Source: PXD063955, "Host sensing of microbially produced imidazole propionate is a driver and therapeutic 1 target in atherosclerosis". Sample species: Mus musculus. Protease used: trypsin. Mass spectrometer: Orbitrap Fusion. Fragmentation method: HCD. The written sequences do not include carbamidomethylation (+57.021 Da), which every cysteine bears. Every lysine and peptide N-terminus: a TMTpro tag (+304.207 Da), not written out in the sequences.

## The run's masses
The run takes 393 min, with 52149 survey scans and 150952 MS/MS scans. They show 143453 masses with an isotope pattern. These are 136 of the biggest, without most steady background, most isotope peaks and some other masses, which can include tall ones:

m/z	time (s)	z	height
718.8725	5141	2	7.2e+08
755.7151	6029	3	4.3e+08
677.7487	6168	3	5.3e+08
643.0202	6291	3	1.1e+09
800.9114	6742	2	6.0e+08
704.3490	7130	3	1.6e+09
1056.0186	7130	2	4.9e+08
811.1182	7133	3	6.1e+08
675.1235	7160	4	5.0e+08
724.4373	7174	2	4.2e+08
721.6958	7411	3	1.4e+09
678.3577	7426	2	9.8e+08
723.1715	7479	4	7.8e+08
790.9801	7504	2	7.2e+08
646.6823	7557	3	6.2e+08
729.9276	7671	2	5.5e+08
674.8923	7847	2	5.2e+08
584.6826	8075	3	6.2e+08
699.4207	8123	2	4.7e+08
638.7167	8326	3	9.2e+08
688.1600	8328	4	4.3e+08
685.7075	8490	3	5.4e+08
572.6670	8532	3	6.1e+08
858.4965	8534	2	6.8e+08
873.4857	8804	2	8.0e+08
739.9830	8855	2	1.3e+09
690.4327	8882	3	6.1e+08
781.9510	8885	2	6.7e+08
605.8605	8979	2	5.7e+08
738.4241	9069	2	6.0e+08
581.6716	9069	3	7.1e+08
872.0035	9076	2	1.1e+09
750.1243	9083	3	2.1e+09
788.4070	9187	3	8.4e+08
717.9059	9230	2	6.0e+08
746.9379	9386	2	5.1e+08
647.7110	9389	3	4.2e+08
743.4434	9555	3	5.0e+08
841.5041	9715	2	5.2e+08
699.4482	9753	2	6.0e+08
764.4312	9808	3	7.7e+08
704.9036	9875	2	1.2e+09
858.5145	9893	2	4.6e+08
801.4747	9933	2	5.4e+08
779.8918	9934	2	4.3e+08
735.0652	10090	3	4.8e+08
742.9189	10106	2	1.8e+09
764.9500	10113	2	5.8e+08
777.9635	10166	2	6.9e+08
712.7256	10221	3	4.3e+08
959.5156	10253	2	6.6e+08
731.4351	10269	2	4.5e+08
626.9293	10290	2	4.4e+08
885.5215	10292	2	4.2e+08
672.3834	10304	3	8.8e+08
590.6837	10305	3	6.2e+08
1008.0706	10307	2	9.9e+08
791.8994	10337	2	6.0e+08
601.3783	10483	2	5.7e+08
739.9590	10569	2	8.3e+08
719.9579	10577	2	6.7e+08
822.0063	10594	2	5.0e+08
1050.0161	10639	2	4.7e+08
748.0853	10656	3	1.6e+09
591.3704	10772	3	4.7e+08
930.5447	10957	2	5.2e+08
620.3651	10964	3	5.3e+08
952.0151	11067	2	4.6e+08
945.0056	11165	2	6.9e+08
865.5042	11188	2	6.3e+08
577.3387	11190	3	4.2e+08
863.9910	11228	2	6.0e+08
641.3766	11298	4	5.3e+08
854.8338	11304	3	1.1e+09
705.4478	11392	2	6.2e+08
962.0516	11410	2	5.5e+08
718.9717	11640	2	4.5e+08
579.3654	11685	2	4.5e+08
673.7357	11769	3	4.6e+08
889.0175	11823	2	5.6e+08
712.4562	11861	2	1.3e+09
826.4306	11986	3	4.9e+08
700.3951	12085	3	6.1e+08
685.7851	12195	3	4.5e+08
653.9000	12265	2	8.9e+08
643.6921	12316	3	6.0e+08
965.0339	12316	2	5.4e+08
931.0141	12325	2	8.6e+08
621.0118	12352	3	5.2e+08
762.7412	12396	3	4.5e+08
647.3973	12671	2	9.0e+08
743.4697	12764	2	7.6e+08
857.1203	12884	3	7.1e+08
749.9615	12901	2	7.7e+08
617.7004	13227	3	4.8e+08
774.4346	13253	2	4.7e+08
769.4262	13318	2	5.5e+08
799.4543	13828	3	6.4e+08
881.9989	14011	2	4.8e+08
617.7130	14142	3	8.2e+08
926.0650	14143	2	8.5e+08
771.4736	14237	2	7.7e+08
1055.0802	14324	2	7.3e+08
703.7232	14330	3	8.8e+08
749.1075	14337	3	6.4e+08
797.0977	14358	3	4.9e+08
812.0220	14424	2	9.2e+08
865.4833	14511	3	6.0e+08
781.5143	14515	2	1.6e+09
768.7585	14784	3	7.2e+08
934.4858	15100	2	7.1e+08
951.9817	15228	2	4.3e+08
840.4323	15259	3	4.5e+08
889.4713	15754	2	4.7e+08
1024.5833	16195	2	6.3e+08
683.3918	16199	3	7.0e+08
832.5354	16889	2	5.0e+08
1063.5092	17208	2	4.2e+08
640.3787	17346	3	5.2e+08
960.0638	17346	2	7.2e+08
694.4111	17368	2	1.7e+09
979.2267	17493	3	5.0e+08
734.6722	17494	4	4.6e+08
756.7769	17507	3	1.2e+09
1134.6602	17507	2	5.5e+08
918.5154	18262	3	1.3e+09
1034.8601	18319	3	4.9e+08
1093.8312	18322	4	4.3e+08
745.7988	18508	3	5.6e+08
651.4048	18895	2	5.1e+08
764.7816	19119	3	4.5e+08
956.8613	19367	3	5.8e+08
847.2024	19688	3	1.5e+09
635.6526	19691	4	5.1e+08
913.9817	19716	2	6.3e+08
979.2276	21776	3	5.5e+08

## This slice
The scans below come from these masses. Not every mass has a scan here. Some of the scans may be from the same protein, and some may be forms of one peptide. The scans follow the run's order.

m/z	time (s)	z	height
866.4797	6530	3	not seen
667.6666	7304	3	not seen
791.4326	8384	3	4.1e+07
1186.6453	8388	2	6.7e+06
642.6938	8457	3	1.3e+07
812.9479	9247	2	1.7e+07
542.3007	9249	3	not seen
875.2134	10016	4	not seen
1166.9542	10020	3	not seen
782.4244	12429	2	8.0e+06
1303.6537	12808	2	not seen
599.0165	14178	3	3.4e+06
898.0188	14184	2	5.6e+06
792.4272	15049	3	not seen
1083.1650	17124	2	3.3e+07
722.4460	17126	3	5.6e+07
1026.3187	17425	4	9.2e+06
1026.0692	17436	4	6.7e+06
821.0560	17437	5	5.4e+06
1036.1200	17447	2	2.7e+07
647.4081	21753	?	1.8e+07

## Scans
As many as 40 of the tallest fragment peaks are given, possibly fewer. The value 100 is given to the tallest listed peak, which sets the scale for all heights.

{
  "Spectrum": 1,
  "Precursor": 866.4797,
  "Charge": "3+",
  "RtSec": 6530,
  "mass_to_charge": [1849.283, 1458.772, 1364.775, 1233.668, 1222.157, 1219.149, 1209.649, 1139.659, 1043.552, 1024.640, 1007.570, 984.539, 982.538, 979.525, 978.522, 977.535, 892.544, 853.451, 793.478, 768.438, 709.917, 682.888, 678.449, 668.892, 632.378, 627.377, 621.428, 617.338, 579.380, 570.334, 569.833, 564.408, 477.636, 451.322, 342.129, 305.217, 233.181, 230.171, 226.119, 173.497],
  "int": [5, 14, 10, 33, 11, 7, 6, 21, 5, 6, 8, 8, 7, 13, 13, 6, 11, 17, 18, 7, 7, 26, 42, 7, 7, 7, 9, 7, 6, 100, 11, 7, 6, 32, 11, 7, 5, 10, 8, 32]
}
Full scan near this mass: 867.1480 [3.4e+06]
Proposed peptides: {"KEASDPQPEDVDGGLK": "very high"}
Fragment matches: [(451.32, "y1+"), (564.41, "y2+"), (621.43, "y3+"), (678.45, "y4+"), (793.48, "y5+"), (892.54, "y6+"), (1007.57, "y7+"), (1233.67, "y9+"), (617.34, "y9++"), (1458.77, "y11+"), (1024.64, "b4+"), (1139.66, "b5+"), (570.33, "b5++"), (1364.78, "b7+"), (682.89, "b7++"), (853.45, "b10++"), (226.12, "int PQ"), (342.13, "int PED"), (305.22, "tag ion")]

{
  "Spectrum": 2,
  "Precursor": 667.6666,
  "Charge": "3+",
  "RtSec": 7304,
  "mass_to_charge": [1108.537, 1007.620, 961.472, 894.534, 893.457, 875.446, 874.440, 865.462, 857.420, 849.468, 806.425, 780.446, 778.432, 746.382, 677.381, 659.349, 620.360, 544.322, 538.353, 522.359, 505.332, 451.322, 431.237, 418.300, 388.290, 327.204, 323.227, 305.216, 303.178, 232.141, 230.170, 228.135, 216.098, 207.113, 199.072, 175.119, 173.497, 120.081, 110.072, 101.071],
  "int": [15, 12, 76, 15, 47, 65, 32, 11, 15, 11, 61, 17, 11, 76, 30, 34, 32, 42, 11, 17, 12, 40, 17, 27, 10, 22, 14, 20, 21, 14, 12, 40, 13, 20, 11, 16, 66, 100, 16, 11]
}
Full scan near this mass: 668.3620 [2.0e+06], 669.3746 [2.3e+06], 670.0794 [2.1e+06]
Proposed peptides: {"LSDGESFSQSDLQAGR": "very high"}
Fragment matches: [(175.12, "y1+"), (232.14, "y2+"), (303.18, "y3+"), (431.24, "y4+"), (544.32, "y5+"), (659.35, "y6+"), (746.38, "y7+"), (874.44, "y8+"), (961.47, "y9+"), (1108.54, "y10+"), (418.30, "b1+"), (505.33, "b2+"), (620.36, "b3+"), (677.38, "b4+"), (806.43, "b5+"), (893.46, "b6+"), (857.42, "y8-NH3+"), (875.45, "b6-H2O+"), (778.43, "a5+"), (865.46, "a6+"), (216.10, "int SQ"), (101.07, "imm. Q"), (120.08, "imm. F"), (305.22, "tag ion")]

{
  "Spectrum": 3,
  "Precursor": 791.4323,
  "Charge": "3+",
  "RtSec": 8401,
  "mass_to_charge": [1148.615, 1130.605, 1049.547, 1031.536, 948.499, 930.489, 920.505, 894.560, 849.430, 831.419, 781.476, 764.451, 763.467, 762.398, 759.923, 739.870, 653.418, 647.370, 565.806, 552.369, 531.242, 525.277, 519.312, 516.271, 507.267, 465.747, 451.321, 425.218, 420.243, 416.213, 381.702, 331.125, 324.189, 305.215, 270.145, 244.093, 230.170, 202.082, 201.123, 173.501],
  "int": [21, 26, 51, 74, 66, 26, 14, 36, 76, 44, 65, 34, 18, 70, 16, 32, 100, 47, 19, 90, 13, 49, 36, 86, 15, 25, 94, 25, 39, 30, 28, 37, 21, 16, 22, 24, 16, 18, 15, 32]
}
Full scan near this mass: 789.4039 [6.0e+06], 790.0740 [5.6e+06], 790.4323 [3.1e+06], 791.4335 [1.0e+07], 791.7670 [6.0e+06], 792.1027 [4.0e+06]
Proposed peptides: {"DVQDSVTVSNEIQTTK": "very high"}
Fragment matches: [(451.32, "y1+"), (552.37, "y2+"), (653.42, "y3+"), (781.48, "y4+"), (894.56, "y5+"), (420.24, "b1+"), (519.31, "b2+"), (647.37, "b3+"), (762.40, "b4+"), (849.43, "b5+"), (948.50, "b6+"), (1049.55, "b7+"), (1148.62, "b8+"), (763.47, "y4-H2O+"), (764.45, "y4-NH3+"), (831.42, "b5-H2O+"), (930.49, "b6-H2O+"), (1031.54, "b7-H2O+"), (1130.61, "b8-H2O+"), (920.51, "a6+"), (201.12, "int VT"), (202.08, "int SN"), (244.09, "int QD"), (331.13, "int QDS"), (305.22, "tag ion")]

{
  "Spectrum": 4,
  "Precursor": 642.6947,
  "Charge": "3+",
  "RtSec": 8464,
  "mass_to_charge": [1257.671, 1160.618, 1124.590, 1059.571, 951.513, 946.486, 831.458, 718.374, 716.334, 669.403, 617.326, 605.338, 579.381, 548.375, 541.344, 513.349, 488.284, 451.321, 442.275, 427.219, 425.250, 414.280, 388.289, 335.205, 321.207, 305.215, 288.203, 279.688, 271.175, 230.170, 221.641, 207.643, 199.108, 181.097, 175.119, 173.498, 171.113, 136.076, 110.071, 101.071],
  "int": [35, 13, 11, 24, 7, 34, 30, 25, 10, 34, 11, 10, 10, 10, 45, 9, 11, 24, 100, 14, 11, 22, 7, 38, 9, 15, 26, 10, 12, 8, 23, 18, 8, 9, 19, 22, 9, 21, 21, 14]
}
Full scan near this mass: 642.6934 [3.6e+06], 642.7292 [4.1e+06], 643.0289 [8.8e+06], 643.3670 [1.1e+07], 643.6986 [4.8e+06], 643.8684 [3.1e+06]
Proposed peptides: {"HVQPTLDLTEAELR": "very high"}
Fragment matches: [(175.12, "y1+"), (288.20, "y2+"), (488.28, "y4+"), (617.33, "y5+"), (718.37, "y6+"), (831.46, "y7+"), (946.49, "y8+"), (1059.57, "y9+"), (1160.62, "y10+"), (1257.67, "y11+"), (442.28, "b1+"), (221.64, "b1++"), (541.34, "b2+"), (271.18, "b2++"), (669.40, "b3+"), (335.21, "b3++"), (425.25, "b5-H2O++"), (414.28, "a1+"), (513.35, "a2+"), (171.11, "int PT-CO"), (181.10, "int PT-H2O"), (199.11, "int PT"), (427.22, "int PTLD"), (101.07, "imm. Q"), (110.07, "imm. H"), (305.22, "tag ion")]

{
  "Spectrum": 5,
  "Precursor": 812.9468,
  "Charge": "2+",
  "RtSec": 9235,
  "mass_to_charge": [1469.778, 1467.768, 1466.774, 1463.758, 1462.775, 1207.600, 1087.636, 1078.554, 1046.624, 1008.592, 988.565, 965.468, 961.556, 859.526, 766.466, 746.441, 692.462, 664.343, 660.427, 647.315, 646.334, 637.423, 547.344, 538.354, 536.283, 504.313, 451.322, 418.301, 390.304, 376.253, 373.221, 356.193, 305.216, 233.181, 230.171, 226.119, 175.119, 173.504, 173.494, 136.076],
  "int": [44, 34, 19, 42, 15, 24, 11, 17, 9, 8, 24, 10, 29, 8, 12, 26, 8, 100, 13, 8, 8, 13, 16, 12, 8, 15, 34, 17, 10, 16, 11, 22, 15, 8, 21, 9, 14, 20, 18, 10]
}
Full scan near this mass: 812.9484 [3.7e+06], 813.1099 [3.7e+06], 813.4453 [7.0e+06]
Proposed peptides: {"LEISVDQYPTR": "very high"}
Fragment matches: [(175.12, "y1+"), (373.22, "y3+"), (536.28, "y4+"), (664.34, "y5+"), (965.47, "y8+"), (1078.55, "y9+"), (1207.60, "y10+"), (418.30, "b1+"), (547.34, "b2+"), (660.43, "b3+"), (961.56, "b6+"), (356.19, "y3-NH3+"), (646.33, "y5-H2O+"), (647.32, "y5-NH3+"), (390.30, "a1+"), (136.08, "imm. Y"), (305.22, "tag ion")]

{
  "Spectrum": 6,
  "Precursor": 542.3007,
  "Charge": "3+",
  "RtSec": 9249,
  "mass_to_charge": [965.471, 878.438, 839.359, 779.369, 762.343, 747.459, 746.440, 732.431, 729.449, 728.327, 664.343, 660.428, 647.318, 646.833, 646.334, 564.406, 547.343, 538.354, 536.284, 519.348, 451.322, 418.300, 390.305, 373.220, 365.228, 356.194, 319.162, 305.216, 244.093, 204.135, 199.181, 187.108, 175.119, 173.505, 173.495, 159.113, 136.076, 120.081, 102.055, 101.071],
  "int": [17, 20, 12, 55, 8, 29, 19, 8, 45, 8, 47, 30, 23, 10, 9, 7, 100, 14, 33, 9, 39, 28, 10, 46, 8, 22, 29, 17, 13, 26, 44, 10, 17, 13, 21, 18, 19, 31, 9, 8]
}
The same neutral mass as scan 5, at another charge and at about the same time. The peaks in common include that scan's b1+, b2+, b3+, y1+, y3+, y4+, y5+ and y8+.
Proposed peptides: {"LEISVDQYPTR": "very high"}
Fragment matches: [(175.12, "y1+"), (373.22, "y3+"), (536.28, "y4+"), (664.34, "y5+"), (779.37, "y6+"), (878.44, "y7+"), (965.47, "y8+"), (418.30, "b1+"), (547.34, "b2+"), (660.43, "b3+"), (747.46, "b4+"), (356.19, "y3-NH3+"), (646.33, "y5-H2O+"), (647.32, "y5-NH3+"), (762.34, "y6-NH3+"), (729.45, "b4-H2O+"), (390.31, "a1+"), (519.35, "a2+"), (159.11, "int SV-CO"), (187.11, "int SV"), (244.09, "int DQ"), (101.07, "imm. Q"), (102.06, "imm. E"), (136.08, "imm. Y"), (305.22, "tag ion")]

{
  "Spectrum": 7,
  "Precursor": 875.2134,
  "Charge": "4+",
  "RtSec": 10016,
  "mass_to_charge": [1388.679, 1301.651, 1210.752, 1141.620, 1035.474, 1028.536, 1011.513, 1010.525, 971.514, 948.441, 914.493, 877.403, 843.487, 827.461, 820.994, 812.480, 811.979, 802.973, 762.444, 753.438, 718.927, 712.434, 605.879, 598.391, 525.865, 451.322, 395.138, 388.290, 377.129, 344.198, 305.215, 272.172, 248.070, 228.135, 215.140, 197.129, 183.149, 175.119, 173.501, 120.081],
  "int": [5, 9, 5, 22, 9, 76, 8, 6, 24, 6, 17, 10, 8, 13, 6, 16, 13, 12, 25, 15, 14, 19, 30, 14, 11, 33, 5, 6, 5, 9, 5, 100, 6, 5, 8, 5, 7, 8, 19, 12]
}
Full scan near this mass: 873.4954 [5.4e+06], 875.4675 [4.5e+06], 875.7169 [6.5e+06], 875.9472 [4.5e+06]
Proposed peptides: {"KLTVCPESVQPLSSQSLSASSSTGADPR": "high"}
Fragment matches: [(175.12, "y1+"), (272.17, "y2+"), (877.40, "y9+"), (948.44, "y10+"), (1035.47, "y11+"), (525.87, "b4++"), (1210.75, "b5+"), (605.88, "b5++"), (718.93, "b7++"), (762.44, "b8++"), (811.98, "b9++"), (753.44, "b8-H2O++"), (802.97, "b9-H2O++"), (197.13, "int LT-H2O"), (215.14, "int LT"), (228.14, "int VQ"), (305.22, "tag ion"), (812.48, "b9++ 13C")]

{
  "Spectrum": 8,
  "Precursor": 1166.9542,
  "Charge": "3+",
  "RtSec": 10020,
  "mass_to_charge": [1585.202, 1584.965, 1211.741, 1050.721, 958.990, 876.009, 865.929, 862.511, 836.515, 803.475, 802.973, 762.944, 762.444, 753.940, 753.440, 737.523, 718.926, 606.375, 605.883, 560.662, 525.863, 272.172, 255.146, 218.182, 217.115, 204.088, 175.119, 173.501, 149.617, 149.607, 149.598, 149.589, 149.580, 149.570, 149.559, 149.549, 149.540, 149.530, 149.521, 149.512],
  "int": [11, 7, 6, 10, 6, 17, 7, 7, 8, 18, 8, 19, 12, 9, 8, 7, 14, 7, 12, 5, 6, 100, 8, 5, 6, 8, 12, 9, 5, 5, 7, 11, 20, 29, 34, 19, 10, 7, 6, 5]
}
Proposed peptides: {"KLTVCPESVQPLSSQSLSASSSTGADPR at M+1": "high"}
Fragment matches: [(175.12, "y1+"), (272.17, "y2+"), (737.52, "b1+"), (1050.72, "b4+"), (525.86, "b4++"), (605.88, "b5++"), (718.93, "b7++"), (762.44, "b8++"), (876.01, "b10++"), (255.15, "y2-NH3+"), (865.93, "y18-NH3++"), (753.44, "b8-H2O++"), (753.94, "b8-NH3++"), (802.97, "b9-H2O++"), (803.48, "b9-NH3++"), (762.94, "b8++ 13C")]

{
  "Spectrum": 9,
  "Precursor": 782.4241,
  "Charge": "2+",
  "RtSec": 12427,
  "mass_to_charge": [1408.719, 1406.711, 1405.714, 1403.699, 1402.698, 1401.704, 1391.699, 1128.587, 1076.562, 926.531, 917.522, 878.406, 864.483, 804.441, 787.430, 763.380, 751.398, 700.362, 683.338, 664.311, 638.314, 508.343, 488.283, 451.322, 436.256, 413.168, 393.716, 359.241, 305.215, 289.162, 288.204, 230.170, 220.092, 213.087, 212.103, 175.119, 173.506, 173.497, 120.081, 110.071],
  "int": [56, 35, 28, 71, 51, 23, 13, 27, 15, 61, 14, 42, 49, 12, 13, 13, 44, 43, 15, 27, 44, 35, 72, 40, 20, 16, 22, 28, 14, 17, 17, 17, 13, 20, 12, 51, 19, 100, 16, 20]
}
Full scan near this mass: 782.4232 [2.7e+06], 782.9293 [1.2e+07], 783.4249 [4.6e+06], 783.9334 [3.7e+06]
Proposed peptides: {"MSDLIPDEALR": "very high"}
Fragment matches: [(175.12, "y1+"), (288.20, "y2+"), (359.24, "y3+"), (488.28, "y4+"), (700.36, "y6+"), (926.53, "y8+"), (1128.59, "y10+"), (436.26, "b1+"), (638.31, "b3+"), (751.40, "b4+"), (864.48, "b5+"), (1076.56, "b7+"), (683.34, "y6-NH3+"), (413.17, "int PDEA"), (305.22, "tag ion")]

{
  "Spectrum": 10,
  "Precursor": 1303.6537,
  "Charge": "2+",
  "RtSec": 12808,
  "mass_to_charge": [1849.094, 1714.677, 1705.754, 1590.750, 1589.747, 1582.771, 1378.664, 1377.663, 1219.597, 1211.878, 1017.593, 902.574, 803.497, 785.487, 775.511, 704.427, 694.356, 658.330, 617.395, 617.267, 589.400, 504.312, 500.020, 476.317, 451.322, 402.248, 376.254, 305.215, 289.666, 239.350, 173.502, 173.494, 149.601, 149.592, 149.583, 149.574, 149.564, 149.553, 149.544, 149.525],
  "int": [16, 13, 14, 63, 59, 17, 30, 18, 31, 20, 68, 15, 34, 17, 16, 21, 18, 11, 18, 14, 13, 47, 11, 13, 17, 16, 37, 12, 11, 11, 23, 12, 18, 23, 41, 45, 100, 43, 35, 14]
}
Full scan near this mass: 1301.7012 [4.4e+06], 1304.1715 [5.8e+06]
Proposed peptides: {"AQLSVVDPDSAPGEIEYEVQR": "high"}
Fragment matches: [(402.25, "y3+"), (694.36, "y5+"), (1219.60, "y10+"), (1377.66, "y12+"), (1589.75, "y14+"), (376.25, "b1+"), (504.31, "b2+"), (617.40, "b3+"), (704.43, "b4+"), (803.50, "b5+"), (902.57, "b6+"), (1017.59, "b7+"), (785.49, "b5-H2O+"), (476.32, "a2+"), (589.40, "a3+"), (305.22, "tag ion"), (1378.66, "y12+ 13C"), (1590.75, "y14+ 13C")]

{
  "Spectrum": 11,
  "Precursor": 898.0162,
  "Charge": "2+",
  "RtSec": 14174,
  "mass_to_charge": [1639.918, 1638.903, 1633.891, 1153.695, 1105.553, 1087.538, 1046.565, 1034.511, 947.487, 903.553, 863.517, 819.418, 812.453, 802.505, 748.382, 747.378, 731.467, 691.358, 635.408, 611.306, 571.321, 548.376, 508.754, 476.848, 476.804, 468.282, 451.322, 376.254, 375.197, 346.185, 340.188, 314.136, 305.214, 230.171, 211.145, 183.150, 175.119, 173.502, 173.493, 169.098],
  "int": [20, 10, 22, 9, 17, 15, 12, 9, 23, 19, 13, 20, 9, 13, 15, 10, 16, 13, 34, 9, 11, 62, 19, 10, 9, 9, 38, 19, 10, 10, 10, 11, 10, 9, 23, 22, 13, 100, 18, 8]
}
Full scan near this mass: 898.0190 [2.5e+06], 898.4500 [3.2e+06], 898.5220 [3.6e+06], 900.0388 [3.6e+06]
Proposed peptides: {"SYSVALLSVPEAVR": "high"}
Fragment matches: [(175.12, "y1+"), (571.32, "y5+"), (1153.70, "y11+"), (812.45, "b5+"), (305.21, "tag ion")]

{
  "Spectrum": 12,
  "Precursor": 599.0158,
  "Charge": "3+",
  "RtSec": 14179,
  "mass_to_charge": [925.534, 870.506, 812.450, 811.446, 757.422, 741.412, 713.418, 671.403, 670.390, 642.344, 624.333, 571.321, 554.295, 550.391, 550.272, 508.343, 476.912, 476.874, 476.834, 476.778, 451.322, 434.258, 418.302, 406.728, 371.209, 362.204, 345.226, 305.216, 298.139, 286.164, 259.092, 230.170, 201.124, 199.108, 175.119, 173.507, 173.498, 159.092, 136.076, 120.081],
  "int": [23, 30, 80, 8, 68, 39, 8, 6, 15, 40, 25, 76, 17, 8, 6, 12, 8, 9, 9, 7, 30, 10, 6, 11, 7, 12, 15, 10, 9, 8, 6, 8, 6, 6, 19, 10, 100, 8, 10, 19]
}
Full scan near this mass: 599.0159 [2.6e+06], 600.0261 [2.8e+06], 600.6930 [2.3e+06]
Same neutral mass as scan 11, in a different charge state and at about the same time. Shared peaks include scan 11's b5+, y1+ and y5+.
Proposed peptides: {"SYSVALLSVPEAVR": "very high"}
Fragment matches: [(175.12, "y1+"), (345.23, "y3+"), (571.32, "y5+"), (286.16, "y5++"), (670.39, "y6+"), (757.42, "y7+"), (870.51, "y8+"), (642.34, "b3+"), (741.41, "b4+"), (812.45, "b5+"), (925.53, "b6+"), (554.30, "y5-NH3+"), (624.33, "b3-H2O+"), (713.42, "a4+"), (201.12, "int LS"), (298.14, "int PEA"), (136.08, "imm. Y"), (305.22, "tag ion")]

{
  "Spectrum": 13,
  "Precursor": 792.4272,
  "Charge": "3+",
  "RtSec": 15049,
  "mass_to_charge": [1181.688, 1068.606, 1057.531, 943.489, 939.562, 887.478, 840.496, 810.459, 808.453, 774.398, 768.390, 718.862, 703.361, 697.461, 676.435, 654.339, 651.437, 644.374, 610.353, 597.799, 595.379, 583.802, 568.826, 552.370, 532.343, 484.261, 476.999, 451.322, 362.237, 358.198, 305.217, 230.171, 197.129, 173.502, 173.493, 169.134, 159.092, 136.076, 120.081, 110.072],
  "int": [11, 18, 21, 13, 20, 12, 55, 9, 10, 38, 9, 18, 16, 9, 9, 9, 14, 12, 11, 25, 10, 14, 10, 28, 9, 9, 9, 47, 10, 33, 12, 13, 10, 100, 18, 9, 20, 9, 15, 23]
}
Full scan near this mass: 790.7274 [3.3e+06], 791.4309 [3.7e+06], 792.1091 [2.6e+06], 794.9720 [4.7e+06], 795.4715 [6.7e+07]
Proposed peptides: {"ASFFGENHLEVPVPSALTR": "high"}
Fragment matches: [(644.37, "y6+"), (840.50, "y8+"), (939.56, "y9+"), (1068.61, "y10+"), (1181.69, "y11+"), (610.35, "b3+"), (943.49, "b6+"), (1057.53, "b7+"), (597.80, "b8++"), (654.34, "b9++"), (718.86, "b10++"), (768.39, "b11++"), (110.07, "imm. H"), (120.08, "imm. F"), (305.22, "tag ion")]

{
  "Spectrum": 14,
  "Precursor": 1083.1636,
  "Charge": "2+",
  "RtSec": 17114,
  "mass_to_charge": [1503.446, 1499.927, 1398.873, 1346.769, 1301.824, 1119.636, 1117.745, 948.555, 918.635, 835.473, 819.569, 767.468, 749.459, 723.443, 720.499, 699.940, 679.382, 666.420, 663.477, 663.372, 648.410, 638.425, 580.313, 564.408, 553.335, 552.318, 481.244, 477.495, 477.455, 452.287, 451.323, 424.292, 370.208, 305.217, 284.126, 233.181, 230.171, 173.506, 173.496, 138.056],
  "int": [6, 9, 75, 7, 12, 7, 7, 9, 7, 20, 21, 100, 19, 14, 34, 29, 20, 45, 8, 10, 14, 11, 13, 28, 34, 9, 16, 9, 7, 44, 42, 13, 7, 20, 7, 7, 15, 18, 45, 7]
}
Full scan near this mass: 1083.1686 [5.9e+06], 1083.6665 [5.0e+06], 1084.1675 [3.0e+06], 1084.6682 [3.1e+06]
Proposed peptides: {"FTITPPSAQVVGVLK": "very high"}
Fragment matches: [(451.32, "y1+"), (564.41, "y2+"), (663.48, "y3+"), (720.50, "y4+"), (819.57, "y5+"), (918.64, "y6+"), (1117.75, "y8+"), (1301.82, "y10+"), (1398.87, "y11+"), (699.94, "y11++"), (1499.93, "y12+"), (452.29, "b1+"), (553.34, "b2+"), (666.42, "b3+"), (767.47, "b4+"), (1119.64, "b8+"), (1346.77, "b10+"), (648.41, "b3-H2O+"), (749.46, "b4-H2O+"), (424.29, "a1+"), (638.43, "a3+"), (481.24, "int PPSAQ"), (580.31, "int PPSAQV"), (305.22, "tag ion")]

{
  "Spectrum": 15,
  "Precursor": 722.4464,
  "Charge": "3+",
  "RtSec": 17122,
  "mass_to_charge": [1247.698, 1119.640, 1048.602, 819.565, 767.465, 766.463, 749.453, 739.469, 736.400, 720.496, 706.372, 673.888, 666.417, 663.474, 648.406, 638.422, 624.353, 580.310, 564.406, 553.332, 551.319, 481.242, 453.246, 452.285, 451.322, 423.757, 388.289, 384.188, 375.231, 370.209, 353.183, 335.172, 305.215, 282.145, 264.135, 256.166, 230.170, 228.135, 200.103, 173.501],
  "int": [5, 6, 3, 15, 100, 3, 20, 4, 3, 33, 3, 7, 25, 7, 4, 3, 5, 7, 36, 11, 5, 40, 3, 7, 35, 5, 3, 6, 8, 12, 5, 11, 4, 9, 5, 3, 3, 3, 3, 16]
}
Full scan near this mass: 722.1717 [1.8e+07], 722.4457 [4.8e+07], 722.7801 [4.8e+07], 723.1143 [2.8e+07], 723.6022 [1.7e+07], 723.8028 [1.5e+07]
Same neutral mass as scan 14, in a different charge state and at about the same time. Shared peaks include that scan's b3+, b4+, b8+, y1+, y2+, y3+, y4+ and y5+.
Proposed peptides: {"FTITPPSAQVVGVLK": "very high"}
Fragment matches: [(451.32, "y1+"), (564.41, "y2+"), (663.47, "y3+"), (720.50, "y4+"), (819.57, "y5+"), (452.29, "b1+"), (553.33, "b2+"), (666.42, "b3+"), (767.47, "b4+"), (1048.60, "b7+"), (1119.64, "b8+"), (1247.70, "b9+"), (648.41, "b3-H2O+"), (749.45, "b4-H2O+"), (638.42, "a3+"), (739.47, "a4+"), (200.10, "int AQ"), (228.14, "int QV"), (256.17, "int VVG"), (264.14, "int PPS-H2O"), (282.15, "int PPS"), (353.18, "int PPSA"), (384.19, "int PSAQ"), (481.24, "int PPSAQ"), (580.31, "int PPSAQV"), (305.22, "tag ion")]

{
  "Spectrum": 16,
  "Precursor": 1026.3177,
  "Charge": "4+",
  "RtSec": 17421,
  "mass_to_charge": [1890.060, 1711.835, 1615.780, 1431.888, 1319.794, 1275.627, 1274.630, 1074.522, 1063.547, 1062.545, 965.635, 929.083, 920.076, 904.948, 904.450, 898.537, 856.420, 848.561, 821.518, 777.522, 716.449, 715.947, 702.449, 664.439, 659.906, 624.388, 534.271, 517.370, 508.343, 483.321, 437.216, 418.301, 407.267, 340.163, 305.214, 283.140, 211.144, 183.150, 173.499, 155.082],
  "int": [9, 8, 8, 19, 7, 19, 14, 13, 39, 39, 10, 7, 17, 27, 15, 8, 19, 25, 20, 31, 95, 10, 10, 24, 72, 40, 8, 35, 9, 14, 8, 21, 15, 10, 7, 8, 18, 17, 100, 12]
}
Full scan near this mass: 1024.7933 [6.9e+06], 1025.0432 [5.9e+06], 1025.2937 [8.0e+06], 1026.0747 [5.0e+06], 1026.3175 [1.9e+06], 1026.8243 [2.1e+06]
Proposed peptides: {"KVEPGQAIPLITVPGQGPPPGGQ[+0.9840]PDPELLQFCR": "low", "KVEPGQAIPLITVPGQGPPPGGQPDPELLQFCR at M+1": "very low", "KVEPGQAIPLITVPGQGPPPGGQPDPELLQ[+0.9840]FCR": "very low"}
Fragment matches (top candidate): [(1062.55, "y8+"), (1274.63, "y10+"), (1711.84, "y15+"), (856.42, "y15++"), (904.95, "y16++"), (1074.52, "y20++"), (965.64, "b3+"), (483.32, "b3++"), (624.39, "b6++"), (659.91, "b7++"), (1431.89, "b8+"), (716.45, "b8++"), (821.52, "b10++"), (920.08, "b12-NH3++"), (155.08, "int PG"), (183.15, "int IP-CO"), (211.14, "int IP"), (283.14, "int PGQ"), (340.16, "int PGQG"), (437.22, "int PGQGP"), (534.27, "int PGQGPP"), (305.21, "tag ion"), (1063.55, "y8+ 13C"), (1275.63, "y10+ 13C")]

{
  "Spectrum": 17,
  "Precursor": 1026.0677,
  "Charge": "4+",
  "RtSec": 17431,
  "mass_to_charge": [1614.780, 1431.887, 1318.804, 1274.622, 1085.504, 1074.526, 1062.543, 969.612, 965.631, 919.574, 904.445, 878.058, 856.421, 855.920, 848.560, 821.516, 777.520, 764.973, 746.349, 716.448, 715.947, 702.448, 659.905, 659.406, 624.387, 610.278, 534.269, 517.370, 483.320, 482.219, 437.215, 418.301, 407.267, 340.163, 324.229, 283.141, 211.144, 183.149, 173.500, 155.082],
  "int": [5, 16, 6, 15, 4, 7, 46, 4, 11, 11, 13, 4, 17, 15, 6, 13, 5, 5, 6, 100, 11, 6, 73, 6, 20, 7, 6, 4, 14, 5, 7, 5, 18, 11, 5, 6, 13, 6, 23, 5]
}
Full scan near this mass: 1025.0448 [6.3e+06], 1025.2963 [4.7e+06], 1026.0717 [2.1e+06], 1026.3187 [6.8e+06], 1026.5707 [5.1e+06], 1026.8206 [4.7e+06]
Proposed peptides: {"KVEPGQAIPLITVPGQGPPPGGQPDPELLQFCR": "high"}
Fragment matches: [(482.22, "y3+"), (610.28, "y4+"), (1062.54, "y8+"), (1274.62, "y10+"), (855.92, "y15++"), (904.45, "y16++"), (965.63, "b3+"), (483.32, "b3++"), (624.39, "b6++"), (1318.80, "b7+"), (659.91, "b7++"), (1431.89, "b8+"), (716.45, "b8++"), (764.97, "b9++"), (821.52, "b10++"), (878.06, "b11++"), (919.57, "b12-H2O++"), (969.61, "b13-NH3++"), (155.08, "int PG"), (183.15, "int IP-CO"), (211.14, "int IP"), (283.14, "int PGQ"), (324.23, "int IPL"), (340.16, "int PGQG"), (437.22, "int PGQGP"), (534.27, "int PGQGPP"), (856.42, "y15++ 13C")]

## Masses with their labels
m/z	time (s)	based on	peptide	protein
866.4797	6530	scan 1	KEASDPQPEDVDGGLK	Capza1
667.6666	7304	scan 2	LSDGESFSQSDLQAGR	Cspg4
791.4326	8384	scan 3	DVQDSVTVSNEIQTTK	a variant or close relative of Capza1
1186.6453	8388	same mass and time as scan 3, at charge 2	DVQDSVTVSNEIQTTK	a variant or close relative of Capza1
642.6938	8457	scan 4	HVQPTLDLTEAELR	Cspg4
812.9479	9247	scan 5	LEISVDQYPTR	Cspg4
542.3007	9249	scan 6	LEISVDQYPTR	Cspg4
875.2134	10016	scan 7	KLTVCPESVQPLSSQSLSASSSTGADPR	Cspg4
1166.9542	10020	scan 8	KLTVCPESVQPLSSQSLSASSSTGADPR at M+1	Cspg4
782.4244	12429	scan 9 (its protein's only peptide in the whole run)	MSDLIPDEALR	Nsmce2 (rests on one peptide)
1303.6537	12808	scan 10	AQLSVVDPDSAPGEIEYEVQR	Cspg4
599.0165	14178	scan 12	SYSVALLSVPEAVR	Cspg4
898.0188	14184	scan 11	SYSVALLSVPEAVR	Cspg4
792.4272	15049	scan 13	ASFFGENHLEVPVPSALTR	Cspg4
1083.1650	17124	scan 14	FTITPPSAQVVGVLK	Capza1
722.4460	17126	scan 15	FTITPPSAQVVGVLK	Capza1
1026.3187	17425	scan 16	KVEPGQAIPLITVPGQGPPPGGQ[+0.9840]PDPELLQFCR (uncertain)	Cspg4, if the peptide is right
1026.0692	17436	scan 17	KVEPGQAIPLITVPGQGPPPGGQPDPELLQFCR	Cspg4
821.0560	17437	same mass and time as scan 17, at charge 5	KVEPGQAIPLITVPGQGPPPGGQPDPELLQFCR	Cspg4
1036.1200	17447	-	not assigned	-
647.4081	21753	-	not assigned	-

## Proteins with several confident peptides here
- Scans 1, 3, 14 and 15: 3 peptides of F-actin-capping protein subunit alpha-1 (Capza1, P47753) or of its close relatives.
- Scans 2, 4, 5, 6, 7, 8, 10, 11, 12, 13 and 17: 8 peptides of Chondroitin sulfate proteoglycan 4 (Cspg4, Q8VHY0). These scans cover residues 30-48, 297-307, 452-465, 846-861, 1594-1621, 1859-1879, 2175-2188 and 2282-2314 of its 2327 residues. Scan 16 may belong here too.